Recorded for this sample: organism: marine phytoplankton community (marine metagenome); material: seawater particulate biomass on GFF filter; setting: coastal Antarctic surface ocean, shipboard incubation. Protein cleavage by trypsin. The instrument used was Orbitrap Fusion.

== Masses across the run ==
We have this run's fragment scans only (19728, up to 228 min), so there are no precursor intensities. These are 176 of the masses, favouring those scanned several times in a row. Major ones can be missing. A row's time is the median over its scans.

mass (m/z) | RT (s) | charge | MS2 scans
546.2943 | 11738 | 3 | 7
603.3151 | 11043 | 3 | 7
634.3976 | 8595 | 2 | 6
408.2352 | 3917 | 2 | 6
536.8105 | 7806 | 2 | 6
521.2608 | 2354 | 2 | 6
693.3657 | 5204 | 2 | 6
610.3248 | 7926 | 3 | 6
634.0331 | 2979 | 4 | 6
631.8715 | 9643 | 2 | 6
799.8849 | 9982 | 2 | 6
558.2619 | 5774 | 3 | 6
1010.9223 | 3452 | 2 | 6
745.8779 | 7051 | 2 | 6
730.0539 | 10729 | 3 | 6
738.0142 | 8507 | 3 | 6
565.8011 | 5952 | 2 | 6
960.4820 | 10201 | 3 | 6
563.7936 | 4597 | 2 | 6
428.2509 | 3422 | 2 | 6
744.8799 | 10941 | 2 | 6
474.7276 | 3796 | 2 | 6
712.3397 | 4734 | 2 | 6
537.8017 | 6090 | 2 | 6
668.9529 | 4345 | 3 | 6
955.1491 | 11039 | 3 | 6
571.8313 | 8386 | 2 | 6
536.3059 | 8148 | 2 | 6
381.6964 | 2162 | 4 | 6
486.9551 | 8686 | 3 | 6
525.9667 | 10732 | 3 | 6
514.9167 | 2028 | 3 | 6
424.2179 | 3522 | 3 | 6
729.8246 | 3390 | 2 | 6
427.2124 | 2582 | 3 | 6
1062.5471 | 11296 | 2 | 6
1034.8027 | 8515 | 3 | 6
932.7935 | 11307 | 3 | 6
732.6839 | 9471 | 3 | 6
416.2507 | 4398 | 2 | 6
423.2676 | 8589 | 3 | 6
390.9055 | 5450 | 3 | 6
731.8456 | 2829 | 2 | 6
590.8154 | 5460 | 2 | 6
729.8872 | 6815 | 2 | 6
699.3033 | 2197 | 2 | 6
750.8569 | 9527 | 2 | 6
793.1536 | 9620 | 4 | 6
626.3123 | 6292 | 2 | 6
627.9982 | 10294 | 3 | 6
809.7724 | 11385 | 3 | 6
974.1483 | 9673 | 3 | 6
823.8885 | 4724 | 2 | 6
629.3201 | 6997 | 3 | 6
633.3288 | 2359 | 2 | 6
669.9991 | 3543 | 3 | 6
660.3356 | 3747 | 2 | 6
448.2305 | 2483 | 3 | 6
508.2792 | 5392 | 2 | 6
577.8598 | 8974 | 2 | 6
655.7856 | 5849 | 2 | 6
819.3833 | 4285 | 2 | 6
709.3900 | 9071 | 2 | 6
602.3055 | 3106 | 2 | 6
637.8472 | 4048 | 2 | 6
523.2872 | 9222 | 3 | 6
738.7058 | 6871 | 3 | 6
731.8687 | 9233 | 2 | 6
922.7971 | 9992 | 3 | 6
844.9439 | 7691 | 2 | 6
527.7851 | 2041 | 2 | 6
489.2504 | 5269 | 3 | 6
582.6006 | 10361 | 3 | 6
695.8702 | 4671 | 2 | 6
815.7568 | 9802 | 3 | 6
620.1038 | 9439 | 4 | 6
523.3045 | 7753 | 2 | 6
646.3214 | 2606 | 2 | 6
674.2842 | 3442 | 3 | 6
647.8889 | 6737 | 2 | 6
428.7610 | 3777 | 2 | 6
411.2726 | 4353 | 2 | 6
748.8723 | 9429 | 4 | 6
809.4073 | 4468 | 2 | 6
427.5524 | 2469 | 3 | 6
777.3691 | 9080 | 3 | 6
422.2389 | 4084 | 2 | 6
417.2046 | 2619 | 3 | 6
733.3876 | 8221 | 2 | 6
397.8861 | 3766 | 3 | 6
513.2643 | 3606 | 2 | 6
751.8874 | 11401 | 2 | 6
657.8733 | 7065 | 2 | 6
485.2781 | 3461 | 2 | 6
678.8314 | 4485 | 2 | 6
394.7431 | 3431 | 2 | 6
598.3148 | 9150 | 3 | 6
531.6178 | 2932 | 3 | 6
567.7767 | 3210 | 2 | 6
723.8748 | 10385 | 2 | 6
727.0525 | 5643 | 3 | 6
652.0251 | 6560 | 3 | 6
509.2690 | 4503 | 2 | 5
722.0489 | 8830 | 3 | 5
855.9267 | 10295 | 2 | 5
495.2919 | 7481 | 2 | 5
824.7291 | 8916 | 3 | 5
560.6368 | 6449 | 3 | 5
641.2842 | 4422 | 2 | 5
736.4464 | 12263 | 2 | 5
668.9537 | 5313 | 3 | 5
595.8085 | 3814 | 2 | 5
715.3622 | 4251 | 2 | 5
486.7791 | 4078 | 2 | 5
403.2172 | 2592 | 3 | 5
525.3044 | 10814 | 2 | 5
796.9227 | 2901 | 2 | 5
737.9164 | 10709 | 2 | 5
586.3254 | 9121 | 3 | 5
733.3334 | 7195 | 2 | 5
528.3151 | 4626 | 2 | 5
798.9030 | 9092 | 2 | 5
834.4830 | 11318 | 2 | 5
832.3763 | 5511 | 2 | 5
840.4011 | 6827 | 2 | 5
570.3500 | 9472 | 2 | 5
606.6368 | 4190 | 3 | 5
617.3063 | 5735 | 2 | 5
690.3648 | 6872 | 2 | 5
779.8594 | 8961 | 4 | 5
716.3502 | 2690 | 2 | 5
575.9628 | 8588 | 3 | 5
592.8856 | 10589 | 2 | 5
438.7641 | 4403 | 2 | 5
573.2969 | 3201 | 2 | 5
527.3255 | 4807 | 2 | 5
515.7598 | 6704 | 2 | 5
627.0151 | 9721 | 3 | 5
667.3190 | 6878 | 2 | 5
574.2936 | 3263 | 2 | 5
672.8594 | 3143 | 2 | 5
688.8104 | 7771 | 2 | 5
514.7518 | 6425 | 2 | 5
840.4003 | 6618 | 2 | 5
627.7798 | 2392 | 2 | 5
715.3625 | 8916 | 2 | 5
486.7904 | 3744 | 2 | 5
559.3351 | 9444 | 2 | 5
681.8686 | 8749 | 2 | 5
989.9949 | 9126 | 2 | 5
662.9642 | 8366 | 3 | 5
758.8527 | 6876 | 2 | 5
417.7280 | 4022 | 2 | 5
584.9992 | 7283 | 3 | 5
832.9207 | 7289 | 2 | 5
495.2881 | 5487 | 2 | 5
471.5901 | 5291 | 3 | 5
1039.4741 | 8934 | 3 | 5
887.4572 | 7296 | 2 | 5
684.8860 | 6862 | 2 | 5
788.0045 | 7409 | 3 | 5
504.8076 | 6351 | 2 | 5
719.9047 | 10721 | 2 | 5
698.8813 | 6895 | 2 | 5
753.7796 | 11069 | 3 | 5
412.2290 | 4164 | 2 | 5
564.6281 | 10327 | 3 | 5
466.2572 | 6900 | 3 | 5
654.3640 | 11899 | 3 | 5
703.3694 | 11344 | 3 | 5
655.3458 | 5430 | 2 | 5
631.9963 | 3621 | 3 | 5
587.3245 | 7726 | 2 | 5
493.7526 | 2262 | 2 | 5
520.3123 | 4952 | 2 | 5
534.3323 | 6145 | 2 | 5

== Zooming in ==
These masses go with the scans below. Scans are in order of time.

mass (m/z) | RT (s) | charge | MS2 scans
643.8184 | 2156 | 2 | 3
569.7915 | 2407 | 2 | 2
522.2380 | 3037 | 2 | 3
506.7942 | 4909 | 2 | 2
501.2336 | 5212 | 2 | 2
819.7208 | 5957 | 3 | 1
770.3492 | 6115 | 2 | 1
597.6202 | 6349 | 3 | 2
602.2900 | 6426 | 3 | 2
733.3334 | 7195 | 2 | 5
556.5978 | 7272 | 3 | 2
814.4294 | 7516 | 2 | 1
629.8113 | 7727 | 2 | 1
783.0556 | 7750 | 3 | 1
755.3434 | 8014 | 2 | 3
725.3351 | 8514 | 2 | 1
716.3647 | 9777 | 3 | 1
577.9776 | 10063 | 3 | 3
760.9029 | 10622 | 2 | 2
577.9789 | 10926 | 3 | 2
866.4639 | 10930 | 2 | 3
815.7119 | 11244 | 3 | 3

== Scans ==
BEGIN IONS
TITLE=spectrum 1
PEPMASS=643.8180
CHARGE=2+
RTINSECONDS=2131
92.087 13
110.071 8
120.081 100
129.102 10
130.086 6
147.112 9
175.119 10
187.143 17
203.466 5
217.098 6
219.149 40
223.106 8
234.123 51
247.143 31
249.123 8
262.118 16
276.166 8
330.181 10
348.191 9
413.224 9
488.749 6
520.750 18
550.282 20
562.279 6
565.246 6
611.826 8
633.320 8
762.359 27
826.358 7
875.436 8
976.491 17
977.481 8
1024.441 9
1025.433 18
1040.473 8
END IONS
Match: VFTIEM(ox)HHTR (0.99)
Peak assignments: 110.071: immonium H, 120.081: immonium F, 175.119: y1, 219.149: a2, 247.143: b2, 249.123: int. FT, 276.166: y2, 330.181: b3-H2O, 348.191: b3, 413.224: y3, 488.749: y8-CH4SO²⁺, 520.750: y8²⁺, 550.282: y4, 633.320: y5-CH4SO, 762.359: y6-CH4SO, 826.358: y6, 976.491: y8-CH4SO

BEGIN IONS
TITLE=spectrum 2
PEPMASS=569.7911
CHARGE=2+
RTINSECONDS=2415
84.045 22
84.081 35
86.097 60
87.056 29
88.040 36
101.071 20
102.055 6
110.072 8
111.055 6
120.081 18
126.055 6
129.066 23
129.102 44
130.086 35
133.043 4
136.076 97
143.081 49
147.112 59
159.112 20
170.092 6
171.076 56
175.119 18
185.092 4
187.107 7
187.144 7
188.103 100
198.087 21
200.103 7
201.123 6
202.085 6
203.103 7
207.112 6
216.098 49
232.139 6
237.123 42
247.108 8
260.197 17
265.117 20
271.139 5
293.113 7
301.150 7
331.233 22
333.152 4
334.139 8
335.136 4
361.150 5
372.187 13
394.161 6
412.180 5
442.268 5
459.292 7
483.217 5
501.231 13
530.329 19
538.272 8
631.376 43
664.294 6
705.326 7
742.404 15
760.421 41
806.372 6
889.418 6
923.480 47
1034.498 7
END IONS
Match: NTYETAQAIK (0.99)
Peak assignments: 84.045: immonium E-H2O, 84.081: immonium K-NH3, 86.097: immonium L/I, 87.056: a1, 101.071: immonium Q, 102.055: immonium E, 129.102: y1-H2O, 130.086: y1-NH3, 136.076: immonium Y, 147.112: y1, 188.103: a2, 198.087: b2-H2O, 200.103: int. AQ, 216.098: b2, 237.123: int. TY-CO, 247.108: int. TY-H2O, 260.197: y2, 265.117: int. TY, 271.139: int. AQA, 293.113: int. YE, 301.150: int. TAQ, 331.233: y3, 361.150: b3-H2O, 372.187: int. TAQA, 394.161: int. TYE, 442.268: y4-NH3, 459.292: y4, 530.329: y5, 631.376: y6, 742.404: y7-H2O, 760.421: y7, 923.480: y8

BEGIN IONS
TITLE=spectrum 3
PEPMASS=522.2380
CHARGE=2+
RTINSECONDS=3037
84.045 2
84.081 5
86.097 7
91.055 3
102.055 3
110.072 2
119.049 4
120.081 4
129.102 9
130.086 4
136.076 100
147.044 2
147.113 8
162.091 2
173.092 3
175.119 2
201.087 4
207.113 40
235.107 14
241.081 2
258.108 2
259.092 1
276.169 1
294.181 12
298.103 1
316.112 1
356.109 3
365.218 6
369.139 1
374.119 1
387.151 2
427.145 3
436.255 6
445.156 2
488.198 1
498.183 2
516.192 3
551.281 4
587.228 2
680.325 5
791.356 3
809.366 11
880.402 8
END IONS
Match: YAEEDAAFK (0.99)
Peak assignments: 84.045: immonium E-H2O, 84.081: immonium K-NH3, 102.055: immonium E, 120.081: immonium F, 129.102: y1-H2O, 130.086: y1-NH3, 136.076: immonium Y, 147.113: y1, 173.092: int. AE-CO, 201.087: int. AE, 207.113: a2, 235.107: b2, 241.081: int. EE-H2O, 258.108: int. DAA, 259.092: int. EE, 276.169: y2-H2O, 294.181: y2, 298.103: int. EDA-H2O, 316.112: int. EDA, 356.109: int. EED-H2O, 365.218: y3, 374.119: int. EED, 387.151: int. EDAA, 436.255: y4, 445.156: int. AEED, 551.281: y5, 680.325: y6, 791.356: y7-H2O, 809.366: y7, 880.402: y8

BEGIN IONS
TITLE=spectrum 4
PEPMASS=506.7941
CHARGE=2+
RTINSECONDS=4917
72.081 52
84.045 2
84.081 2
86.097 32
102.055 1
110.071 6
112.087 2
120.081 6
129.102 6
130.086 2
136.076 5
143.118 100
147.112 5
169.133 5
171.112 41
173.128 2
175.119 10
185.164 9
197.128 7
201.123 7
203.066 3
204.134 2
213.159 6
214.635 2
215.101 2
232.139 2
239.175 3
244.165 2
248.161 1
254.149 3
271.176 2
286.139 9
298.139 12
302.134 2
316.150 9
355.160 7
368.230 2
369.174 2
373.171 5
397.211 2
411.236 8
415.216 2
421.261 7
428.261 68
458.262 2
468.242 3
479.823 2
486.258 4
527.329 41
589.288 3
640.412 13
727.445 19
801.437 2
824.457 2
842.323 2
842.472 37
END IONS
Match: AVDSLVPVGR (0.99)
Peak assignments: 72.081: immonium V, 86.097: immonium L/I, 112.087: immonium R-NH3, 143.118: a2, 169.133: int. VP-CO, 171.112: b2, 173.128: int. SL-CO, 175.119: y1, 185.164: int. LV-CO, 197.128: int. VP, 201.123: int. SL, 203.066: int. DS, 213.159: int. LV, 215.101: int. VD, 232.139: y2, 254.149: int. PVG, 286.139: b3, 298.139: int. DSL-H2O, 302.134: int. VDS, 316.150: int. DSL, 355.160: b4-H2O, 373.171: b4, 411.236: y4-NH3, 415.216: int. VDSL, 428.261: y4, 458.262: a5, 468.242: b5-H2O, 486.258: b5, 527.329: y5, 640.412: y6, 727.445: y7, 824.457: y8-H2O, 842.472: y8

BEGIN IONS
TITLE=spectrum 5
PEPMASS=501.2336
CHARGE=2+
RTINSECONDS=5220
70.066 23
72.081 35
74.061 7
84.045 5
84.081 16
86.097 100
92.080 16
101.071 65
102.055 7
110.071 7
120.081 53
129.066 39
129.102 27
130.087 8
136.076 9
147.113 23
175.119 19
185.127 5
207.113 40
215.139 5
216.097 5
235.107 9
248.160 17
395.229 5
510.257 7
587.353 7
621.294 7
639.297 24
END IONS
Match: GASFEDFTK (0.99)
Peak assignments: 74.061: immonium T, 84.045: immonium E-H2O, 84.081: immonium K-NH3, 101.071: a2, 102.055: immonium E, 120.081: immonium F, 129.066: b2, 129.102: y1-H2O, 130.087: y1-NH3, 147.113: y1, 207.113: int. SF-CO, 216.097: b3, 235.107: int. SF, 248.160: y2, 395.229: y3, 510.257: y4, 621.294: y5-H2O, 639.297: y5

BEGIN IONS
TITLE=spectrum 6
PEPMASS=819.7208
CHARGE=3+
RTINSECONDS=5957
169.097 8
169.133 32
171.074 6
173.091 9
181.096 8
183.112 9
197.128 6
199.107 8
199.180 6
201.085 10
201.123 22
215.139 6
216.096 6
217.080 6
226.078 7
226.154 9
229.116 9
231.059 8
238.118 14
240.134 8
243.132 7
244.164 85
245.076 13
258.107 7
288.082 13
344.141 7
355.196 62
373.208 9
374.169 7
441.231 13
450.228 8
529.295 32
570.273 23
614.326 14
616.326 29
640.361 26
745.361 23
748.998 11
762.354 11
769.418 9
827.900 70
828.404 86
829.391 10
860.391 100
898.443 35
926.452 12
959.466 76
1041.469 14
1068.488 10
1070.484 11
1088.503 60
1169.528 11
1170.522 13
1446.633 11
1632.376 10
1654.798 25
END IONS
Match: AEKPTIEEIDDGAEVDESGVEPK (0.99)
Peak assignments: 173.091: a2, 181.096: int. PT-H2O, 197.128: int. TI-H2O, 199.107: int. PT, 201.085: b2, 201.123: int. ID-CO, 215.139: int. TI, 217.080: int. ES, 226.154: y2-H2O, 229.116: int. ID, 231.059: int. DD, 243.132: int. IE, 244.164: y2, 245.076: int. DE, 258.107: int. GAE, 288.082: int. DDG, 344.141: int. IDD, 355.196: y3-H2O, 373.208: y3, 441.231: int. PTIE, 529.295: y5, 570.273: int. PTIEE, 616.326: y6, 640.361: b6, 745.361: y7, 769.418: b7, 860.391: y8, 898.443: b8, 959.466: y9, 1070.484: y10-H2O, 1088.503: y10, 1446.633: y14

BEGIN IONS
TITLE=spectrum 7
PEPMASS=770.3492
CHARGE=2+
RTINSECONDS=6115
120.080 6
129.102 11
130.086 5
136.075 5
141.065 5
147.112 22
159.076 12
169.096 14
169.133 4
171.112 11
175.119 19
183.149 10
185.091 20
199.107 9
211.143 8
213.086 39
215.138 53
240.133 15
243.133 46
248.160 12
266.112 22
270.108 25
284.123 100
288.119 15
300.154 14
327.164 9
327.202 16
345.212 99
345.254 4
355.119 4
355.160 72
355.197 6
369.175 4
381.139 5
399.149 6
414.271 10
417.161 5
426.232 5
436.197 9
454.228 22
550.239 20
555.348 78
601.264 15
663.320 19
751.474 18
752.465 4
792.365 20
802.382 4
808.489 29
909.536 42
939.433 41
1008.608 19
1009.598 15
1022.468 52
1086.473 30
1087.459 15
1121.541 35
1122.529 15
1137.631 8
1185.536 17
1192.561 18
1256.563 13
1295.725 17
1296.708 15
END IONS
Match: DPAAVM(ox)FEINSC(pam)R (0.75)
Peak assignments: 120.080: immonium F, 175.119: y1, 185.091: a2, 213.086: b2, 240.133: int. PAA, 266.112: b3-H2O, 284.123: b3, 327.164: a4, 355.160: b4, 426.232: a5, 436.197: y3, 454.228: b5, 550.239: y4, 601.264: b6, 663.320: y5, 792.365: y6, 939.433: y7, 1022.468: y8-CH4SO, 1086.473: y8, 1121.541: y9-CH4SO, 1185.536: y9, 1256.563: y10

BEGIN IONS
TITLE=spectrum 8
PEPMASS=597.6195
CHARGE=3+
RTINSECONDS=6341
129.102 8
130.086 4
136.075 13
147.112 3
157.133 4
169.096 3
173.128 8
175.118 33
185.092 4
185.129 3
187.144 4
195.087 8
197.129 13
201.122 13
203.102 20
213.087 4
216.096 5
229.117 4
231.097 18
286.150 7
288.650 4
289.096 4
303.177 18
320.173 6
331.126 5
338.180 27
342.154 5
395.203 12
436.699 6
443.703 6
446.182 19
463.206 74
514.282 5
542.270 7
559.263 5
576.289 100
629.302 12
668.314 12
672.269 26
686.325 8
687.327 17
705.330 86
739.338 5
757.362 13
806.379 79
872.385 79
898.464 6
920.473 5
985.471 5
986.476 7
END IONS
Match: TVHGFSGADLTEIC(cam)QR (0.99)
Peak assignments: 173.128: a2, 175.118: y1, 195.087: int. HG, 201.122: b2, 203.102: int. TE-CO, 213.087: int. TE-H2O, 216.096: int. SGA, 229.117: int. DL, 231.097: int. TE, 286.150: y2-NH3, 288.650: y4²⁺, 289.096: int. C(cam)Q, 303.177: y2, 320.173: b3-H2O, 331.126: int. SGAD, 338.180: b3, 342.154: int. HGF, 395.203: b4, 436.699: b9²⁺, 446.182: y3-NH3, 463.206: y3, 542.270: b5, 559.263: y4-NH3, 576.289: y4, 629.302: b6, 668.314: b7-H2O, 686.325: b7, 687.327: y5-H2O, 705.330: y5, 757.362: b8, 806.379: y6, 872.385: b9, 985.471: b10

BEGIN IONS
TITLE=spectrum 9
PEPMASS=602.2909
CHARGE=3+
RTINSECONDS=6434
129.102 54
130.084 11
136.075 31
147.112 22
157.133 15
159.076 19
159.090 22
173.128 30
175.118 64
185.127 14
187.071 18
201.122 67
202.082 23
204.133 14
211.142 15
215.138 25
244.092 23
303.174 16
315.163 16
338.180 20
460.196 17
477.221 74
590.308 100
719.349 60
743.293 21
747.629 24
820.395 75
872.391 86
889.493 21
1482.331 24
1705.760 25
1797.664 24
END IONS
Relative to scan 8, the neutral mass is about 14.01 Da heavier. Recurring here: scan 8's b2, b3, b9, y1 and y2. Moved by the same mass: scan 8's y3 to 477.221, y4 to 590.308, y5 to 719.349, y6 to 820.395.
Match: TVHGFSGADLTEIC(pam)QR (0.90)
Peak assignments: 159.076: int. AD-CO, 173.128: a2, 175.118: y1, 187.071: int. AD, 201.122: b2, 215.138: int. LT, 244.092: int. GAD, 303.174: y2, 338.180: b3, 460.196: y3-NH3, 477.221: y3, 590.308: y4, 719.349: y5, 820.395: y6, 872.391: b9

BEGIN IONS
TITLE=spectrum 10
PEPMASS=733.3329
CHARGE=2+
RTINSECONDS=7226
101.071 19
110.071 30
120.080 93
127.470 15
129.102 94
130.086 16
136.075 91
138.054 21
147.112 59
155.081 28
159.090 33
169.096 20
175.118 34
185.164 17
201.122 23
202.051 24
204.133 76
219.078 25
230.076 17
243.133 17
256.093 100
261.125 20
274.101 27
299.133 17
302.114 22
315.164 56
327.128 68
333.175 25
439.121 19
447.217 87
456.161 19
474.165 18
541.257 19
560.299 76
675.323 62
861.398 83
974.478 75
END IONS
Match: DGTAM(ox)LWDLNEGK (0.99)
Peak assignments: 129.102: y1-H2O, 130.086: y1-NH3, 147.112: y1, 159.090: immonium W, 204.133: y2, 219.078: int. AM(ox), 256.093: b3-H2O, 261.125: int. M(ox)L, 274.101: b3, 302.114: int. WD, 315.164: y3-H2O, 327.128: b4-H2O, 333.175: y3, 447.217: y4, 474.165: b5-H2O, 541.257: b6-CH4SO, 560.299: y5, 675.323: y6, 861.398: y7, 974.478: y8

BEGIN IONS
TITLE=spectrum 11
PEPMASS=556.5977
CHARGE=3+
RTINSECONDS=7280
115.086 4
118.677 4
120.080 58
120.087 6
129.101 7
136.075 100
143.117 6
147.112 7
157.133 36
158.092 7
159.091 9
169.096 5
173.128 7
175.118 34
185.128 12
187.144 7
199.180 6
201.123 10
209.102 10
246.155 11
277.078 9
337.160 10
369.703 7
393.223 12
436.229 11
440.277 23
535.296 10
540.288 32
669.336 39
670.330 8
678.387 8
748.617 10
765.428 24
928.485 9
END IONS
Match: AHQVVEDGYEFFAR (0.99)
Peak assignments: 120.080: immonium F, 136.075: immonium Y, 158.092: y1-NH3, 175.118: y1, 209.102: b2, 246.155: y2, 337.160: b3, 393.223: y3, 436.229: b4, 535.296: b5, 540.288: y4, 669.336: y5

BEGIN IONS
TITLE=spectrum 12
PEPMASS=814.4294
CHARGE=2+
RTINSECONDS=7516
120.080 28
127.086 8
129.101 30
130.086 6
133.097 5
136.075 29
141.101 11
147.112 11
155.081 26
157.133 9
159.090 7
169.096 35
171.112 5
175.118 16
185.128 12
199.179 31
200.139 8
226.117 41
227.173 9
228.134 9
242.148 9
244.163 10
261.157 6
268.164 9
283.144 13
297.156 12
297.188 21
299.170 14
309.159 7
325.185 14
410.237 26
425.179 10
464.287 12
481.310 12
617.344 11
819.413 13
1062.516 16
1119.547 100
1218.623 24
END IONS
Match: ALGPAVGGSVSDELLDK (0.99)
Peak assignments: 129.101: y1-H2O, 130.086: y1-NH3, 147.112: y1, 157.133: a2, 185.128: b2, 226.117: int. GPA, 228.134: int. AVG, 242.148: b3, 268.164: int. LGP, 325.185: int. GPAV, 410.237: b5, 617.344: y5, 819.413: y7, 1062.516: y10, 1119.547: y11, 1218.623: y12

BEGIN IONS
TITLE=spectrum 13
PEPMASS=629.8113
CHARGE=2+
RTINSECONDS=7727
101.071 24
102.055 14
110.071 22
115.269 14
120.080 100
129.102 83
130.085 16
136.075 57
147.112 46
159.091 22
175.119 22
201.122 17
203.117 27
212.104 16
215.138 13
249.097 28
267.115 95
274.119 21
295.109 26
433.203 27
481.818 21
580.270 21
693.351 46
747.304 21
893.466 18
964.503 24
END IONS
Match: M(ox)FATVLFGNDK (0.99)
Peak assignments: 120.080: immonium F, 129.102: y1-H2O, 130.085: y1-NH3, 147.112: y1, 201.122: int. TV, 267.115: a2, 295.109: b2, 433.203: y4, 580.270: y5, 693.351: y6, 893.466: y8, 964.503: y9

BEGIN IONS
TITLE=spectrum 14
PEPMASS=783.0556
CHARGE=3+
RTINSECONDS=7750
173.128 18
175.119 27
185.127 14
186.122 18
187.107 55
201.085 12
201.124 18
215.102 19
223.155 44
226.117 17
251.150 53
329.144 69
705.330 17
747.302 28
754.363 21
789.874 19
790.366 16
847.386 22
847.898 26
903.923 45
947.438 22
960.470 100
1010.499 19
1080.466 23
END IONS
Match: DVNVIIDAATVRPTDDYNAER (0.90)
Peak assignments: 173.128: int. TV-CO, 175.119: y1, 187.107: a2, 201.085: int. AE, 201.124: int. TV, 215.102: b2, 329.144: b3, 754.363: y13²⁺, 789.874: y14²⁺, 847.386: y15²⁺, 903.923: y16²⁺, 960.470: y17²⁺, 1080.466: y9

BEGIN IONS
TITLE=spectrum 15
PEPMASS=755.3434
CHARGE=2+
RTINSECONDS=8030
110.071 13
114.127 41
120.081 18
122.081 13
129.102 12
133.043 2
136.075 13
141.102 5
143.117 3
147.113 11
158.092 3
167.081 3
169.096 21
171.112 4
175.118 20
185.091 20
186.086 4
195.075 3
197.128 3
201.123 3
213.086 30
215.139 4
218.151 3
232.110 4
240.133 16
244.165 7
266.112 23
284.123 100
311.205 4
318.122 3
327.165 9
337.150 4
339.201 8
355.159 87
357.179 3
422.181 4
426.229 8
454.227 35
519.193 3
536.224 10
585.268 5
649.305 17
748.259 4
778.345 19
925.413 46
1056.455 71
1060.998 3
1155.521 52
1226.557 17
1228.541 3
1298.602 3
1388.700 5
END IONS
Match: DPAAVMFEINSC(cam)R (0.99)
Peak assignments: 120.081: immonium F, 133.043: immonium C(cam), 141.102: int. PA-CO, 143.117: int. AV-CO, 158.092: y1-NH3, 169.096: int. PA, 171.112: int. AV, 175.118: y1, 185.091: a2, 195.075: b2-H2O, 213.086: b2, 240.133: int. PAA, 266.112: b3-H2O, 284.123: b3, 318.122: y2-NH3, 327.165: a4, 337.150: b4-H2O, 339.201: int. PAAV, 355.159: b4, 422.181: y3, 426.229: a5, 454.227: b5, 519.193: y4-NH3, 536.224: y4, 585.268: b6, 649.305: y5, 778.345: y6, 925.413: y7, 1056.455: y8, 1155.521: y9, 1226.557: y10

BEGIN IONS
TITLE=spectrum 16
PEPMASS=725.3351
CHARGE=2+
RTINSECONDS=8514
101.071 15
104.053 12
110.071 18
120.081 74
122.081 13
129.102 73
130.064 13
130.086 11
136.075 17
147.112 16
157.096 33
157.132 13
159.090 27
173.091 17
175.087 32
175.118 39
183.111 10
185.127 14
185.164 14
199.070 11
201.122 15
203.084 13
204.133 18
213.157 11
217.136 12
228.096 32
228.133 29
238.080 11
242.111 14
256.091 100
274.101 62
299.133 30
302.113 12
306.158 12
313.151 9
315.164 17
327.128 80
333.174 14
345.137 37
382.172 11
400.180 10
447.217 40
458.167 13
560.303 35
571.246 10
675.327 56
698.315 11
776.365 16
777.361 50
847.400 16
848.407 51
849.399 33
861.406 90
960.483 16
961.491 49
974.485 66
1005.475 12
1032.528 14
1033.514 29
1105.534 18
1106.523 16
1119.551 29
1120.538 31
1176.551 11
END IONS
Relative to scan 10, the neutral mass is about 16.00 Da lighter. The peaks in common include scan 10's y1, y2, y3, y4, y5, y6, y7 and y8.
Match: DGTAMLWDLNEGK (0.99)
Peak assignments: 104.053: immonium M, 129.102: y1-H2O, 130.086: y1-NH3, 147.112: y1, 159.090: immonium W, 173.091: int. TA, 203.084: int. AM, 204.133: y2, 228.133: int. LN, 256.091: b3-H2O, 274.101: b3, 302.113: int. WD, 315.164: y3-H2O, 327.128: b4-H2O, 333.174: y3, 345.137: b4, 447.217: y4, 458.167: b5-H2O, 560.303: y5, 571.246: b6-H2O, 675.327: y6, 861.406: y7, 974.485: y8, 1105.534: y9, 1176.551: y10

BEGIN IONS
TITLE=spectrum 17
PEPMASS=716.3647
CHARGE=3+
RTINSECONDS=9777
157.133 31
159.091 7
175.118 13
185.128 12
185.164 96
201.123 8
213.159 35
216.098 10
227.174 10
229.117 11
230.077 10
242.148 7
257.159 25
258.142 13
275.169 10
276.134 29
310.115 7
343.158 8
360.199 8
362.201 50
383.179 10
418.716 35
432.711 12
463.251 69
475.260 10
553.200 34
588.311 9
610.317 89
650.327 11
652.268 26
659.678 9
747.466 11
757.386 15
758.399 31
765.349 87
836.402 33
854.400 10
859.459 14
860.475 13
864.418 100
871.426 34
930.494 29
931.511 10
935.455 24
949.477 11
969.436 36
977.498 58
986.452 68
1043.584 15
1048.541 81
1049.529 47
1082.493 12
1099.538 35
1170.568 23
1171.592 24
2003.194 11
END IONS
Match: LVNEGHDVIALDNFFTSQK (0.99)
Peak assignments: 157.133: int. IA-CO, 185.128: int. IA, 185.164: a2, 201.123: int. LD-CO, 213.159: b2, 216.098: int. SQ, 229.117: int. LD, 230.077: int. DN, 257.159: y2-H2O, 258.142: y2-NH3, 275.169: y2, 310.115: int. GHD, 343.158: int. VNE, 362.201: y3, 383.179: b7²⁺, 432.711: b8²⁺, 463.251: y4, 610.317: y5, 650.327: b6, 757.386: y6, 765.349: b7, 854.400: y7-NH3, 864.418: b8, 871.426: y7, 969.436: y8-NH3, 977.498: b9, 986.452: y8, 1048.541: b10, 1099.538: y9, 1170.568: y10

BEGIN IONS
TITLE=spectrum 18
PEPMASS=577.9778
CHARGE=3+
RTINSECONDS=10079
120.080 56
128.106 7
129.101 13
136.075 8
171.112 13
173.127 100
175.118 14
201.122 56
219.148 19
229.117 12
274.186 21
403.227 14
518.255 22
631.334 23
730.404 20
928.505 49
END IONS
Match: none found

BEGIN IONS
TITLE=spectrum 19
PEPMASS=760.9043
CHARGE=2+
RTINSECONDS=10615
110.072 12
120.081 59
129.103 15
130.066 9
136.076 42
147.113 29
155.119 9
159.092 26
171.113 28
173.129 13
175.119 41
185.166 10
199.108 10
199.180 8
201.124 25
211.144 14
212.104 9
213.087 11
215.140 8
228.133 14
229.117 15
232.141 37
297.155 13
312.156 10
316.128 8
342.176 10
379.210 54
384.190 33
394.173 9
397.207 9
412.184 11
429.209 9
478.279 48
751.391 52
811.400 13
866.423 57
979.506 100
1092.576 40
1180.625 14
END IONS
Match: LGGNSLLEC(cam)VVFGR (0.90)
Peak assignments: 120.081: immonium F, 171.113: b2, 173.129: int. SL-CO, 175.119: y1, 201.124: int. SL, 228.133: b3, 232.141: y2, 316.128: int. GGNS, 342.176: b4, 379.210: y3, 412.184: b5-NH3, 429.209: b5, 478.279: y4, 866.423: y7, 979.506: y8

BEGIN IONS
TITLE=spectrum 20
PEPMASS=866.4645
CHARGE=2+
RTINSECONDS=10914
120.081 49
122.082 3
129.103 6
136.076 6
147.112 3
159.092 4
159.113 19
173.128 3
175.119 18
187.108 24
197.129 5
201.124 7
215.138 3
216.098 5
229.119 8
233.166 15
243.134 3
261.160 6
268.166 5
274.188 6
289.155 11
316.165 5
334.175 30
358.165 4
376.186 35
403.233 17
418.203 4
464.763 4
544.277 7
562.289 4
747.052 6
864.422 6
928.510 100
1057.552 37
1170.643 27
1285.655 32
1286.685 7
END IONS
Match: no peptide assigned

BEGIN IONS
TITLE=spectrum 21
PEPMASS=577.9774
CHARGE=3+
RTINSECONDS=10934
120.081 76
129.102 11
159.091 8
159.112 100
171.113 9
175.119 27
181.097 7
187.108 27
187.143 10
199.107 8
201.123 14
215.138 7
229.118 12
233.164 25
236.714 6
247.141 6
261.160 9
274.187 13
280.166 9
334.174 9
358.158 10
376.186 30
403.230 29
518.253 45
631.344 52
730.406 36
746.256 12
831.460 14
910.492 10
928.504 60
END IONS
Match: none found

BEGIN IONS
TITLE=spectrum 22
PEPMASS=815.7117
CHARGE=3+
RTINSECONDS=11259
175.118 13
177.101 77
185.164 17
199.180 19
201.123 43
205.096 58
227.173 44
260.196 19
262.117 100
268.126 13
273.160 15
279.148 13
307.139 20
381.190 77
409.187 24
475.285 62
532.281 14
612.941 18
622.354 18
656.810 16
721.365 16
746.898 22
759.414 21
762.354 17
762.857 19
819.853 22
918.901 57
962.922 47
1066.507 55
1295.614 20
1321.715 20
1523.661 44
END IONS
Match: GFGFISPTDGGDDLFC(cam)HFSQIK (0.99)
Peak assignments: 177.101: a2, 201.123: int. IS, 205.096: b2, 260.196: y2, 262.117: b3, 381.190: a4, 409.187: b4, 475.285: y4, 622.354: y5, 759.414: y6, 762.354: y13²⁺, 762.857: y13²⁺+i, 819.853: y14²⁺, 918.901: y16²⁺, 1066.507: y8

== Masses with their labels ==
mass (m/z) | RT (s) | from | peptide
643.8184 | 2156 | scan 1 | VFTIEM(ox)HHTR
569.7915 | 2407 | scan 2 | NTYETAQAIK
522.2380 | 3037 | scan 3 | YAEEDAAFK
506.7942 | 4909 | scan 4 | AVDSLVPVGR
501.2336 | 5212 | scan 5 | GASFEDFTK
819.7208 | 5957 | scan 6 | AEKPTIEEIDDGAEVDESGVEPK
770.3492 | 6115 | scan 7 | DPAAVM(ox)FEINSC(pam)R (uncertain)
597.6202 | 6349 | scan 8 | TVHGFSGADLTEIC(cam)QR
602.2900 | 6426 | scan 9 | TVHGFSGADLTEIC(pam)QR
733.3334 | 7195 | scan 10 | DGTAM(ox)LWDLNEGK
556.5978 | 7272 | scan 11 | AHQVVEDGYEFFAR
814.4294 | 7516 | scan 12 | ALGPAVGGSVSDELLDK
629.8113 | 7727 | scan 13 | M(ox)FATVLFGNDK
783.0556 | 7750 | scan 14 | DVNVIIDAATVRPTDDYNAER
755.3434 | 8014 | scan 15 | DPAAVMFEINSC(cam)R
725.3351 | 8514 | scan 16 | DGTAMLWDLNEGK
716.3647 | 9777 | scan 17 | LVNEGHDVIALDNFFTSQK
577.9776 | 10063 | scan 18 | unassigned
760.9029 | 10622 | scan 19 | LGGNSLLEC(cam)VVFGR
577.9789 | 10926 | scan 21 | unassigned
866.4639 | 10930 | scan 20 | unassigned
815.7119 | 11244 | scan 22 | GFGFISPTDGGDDLFC(cam)HFSQIK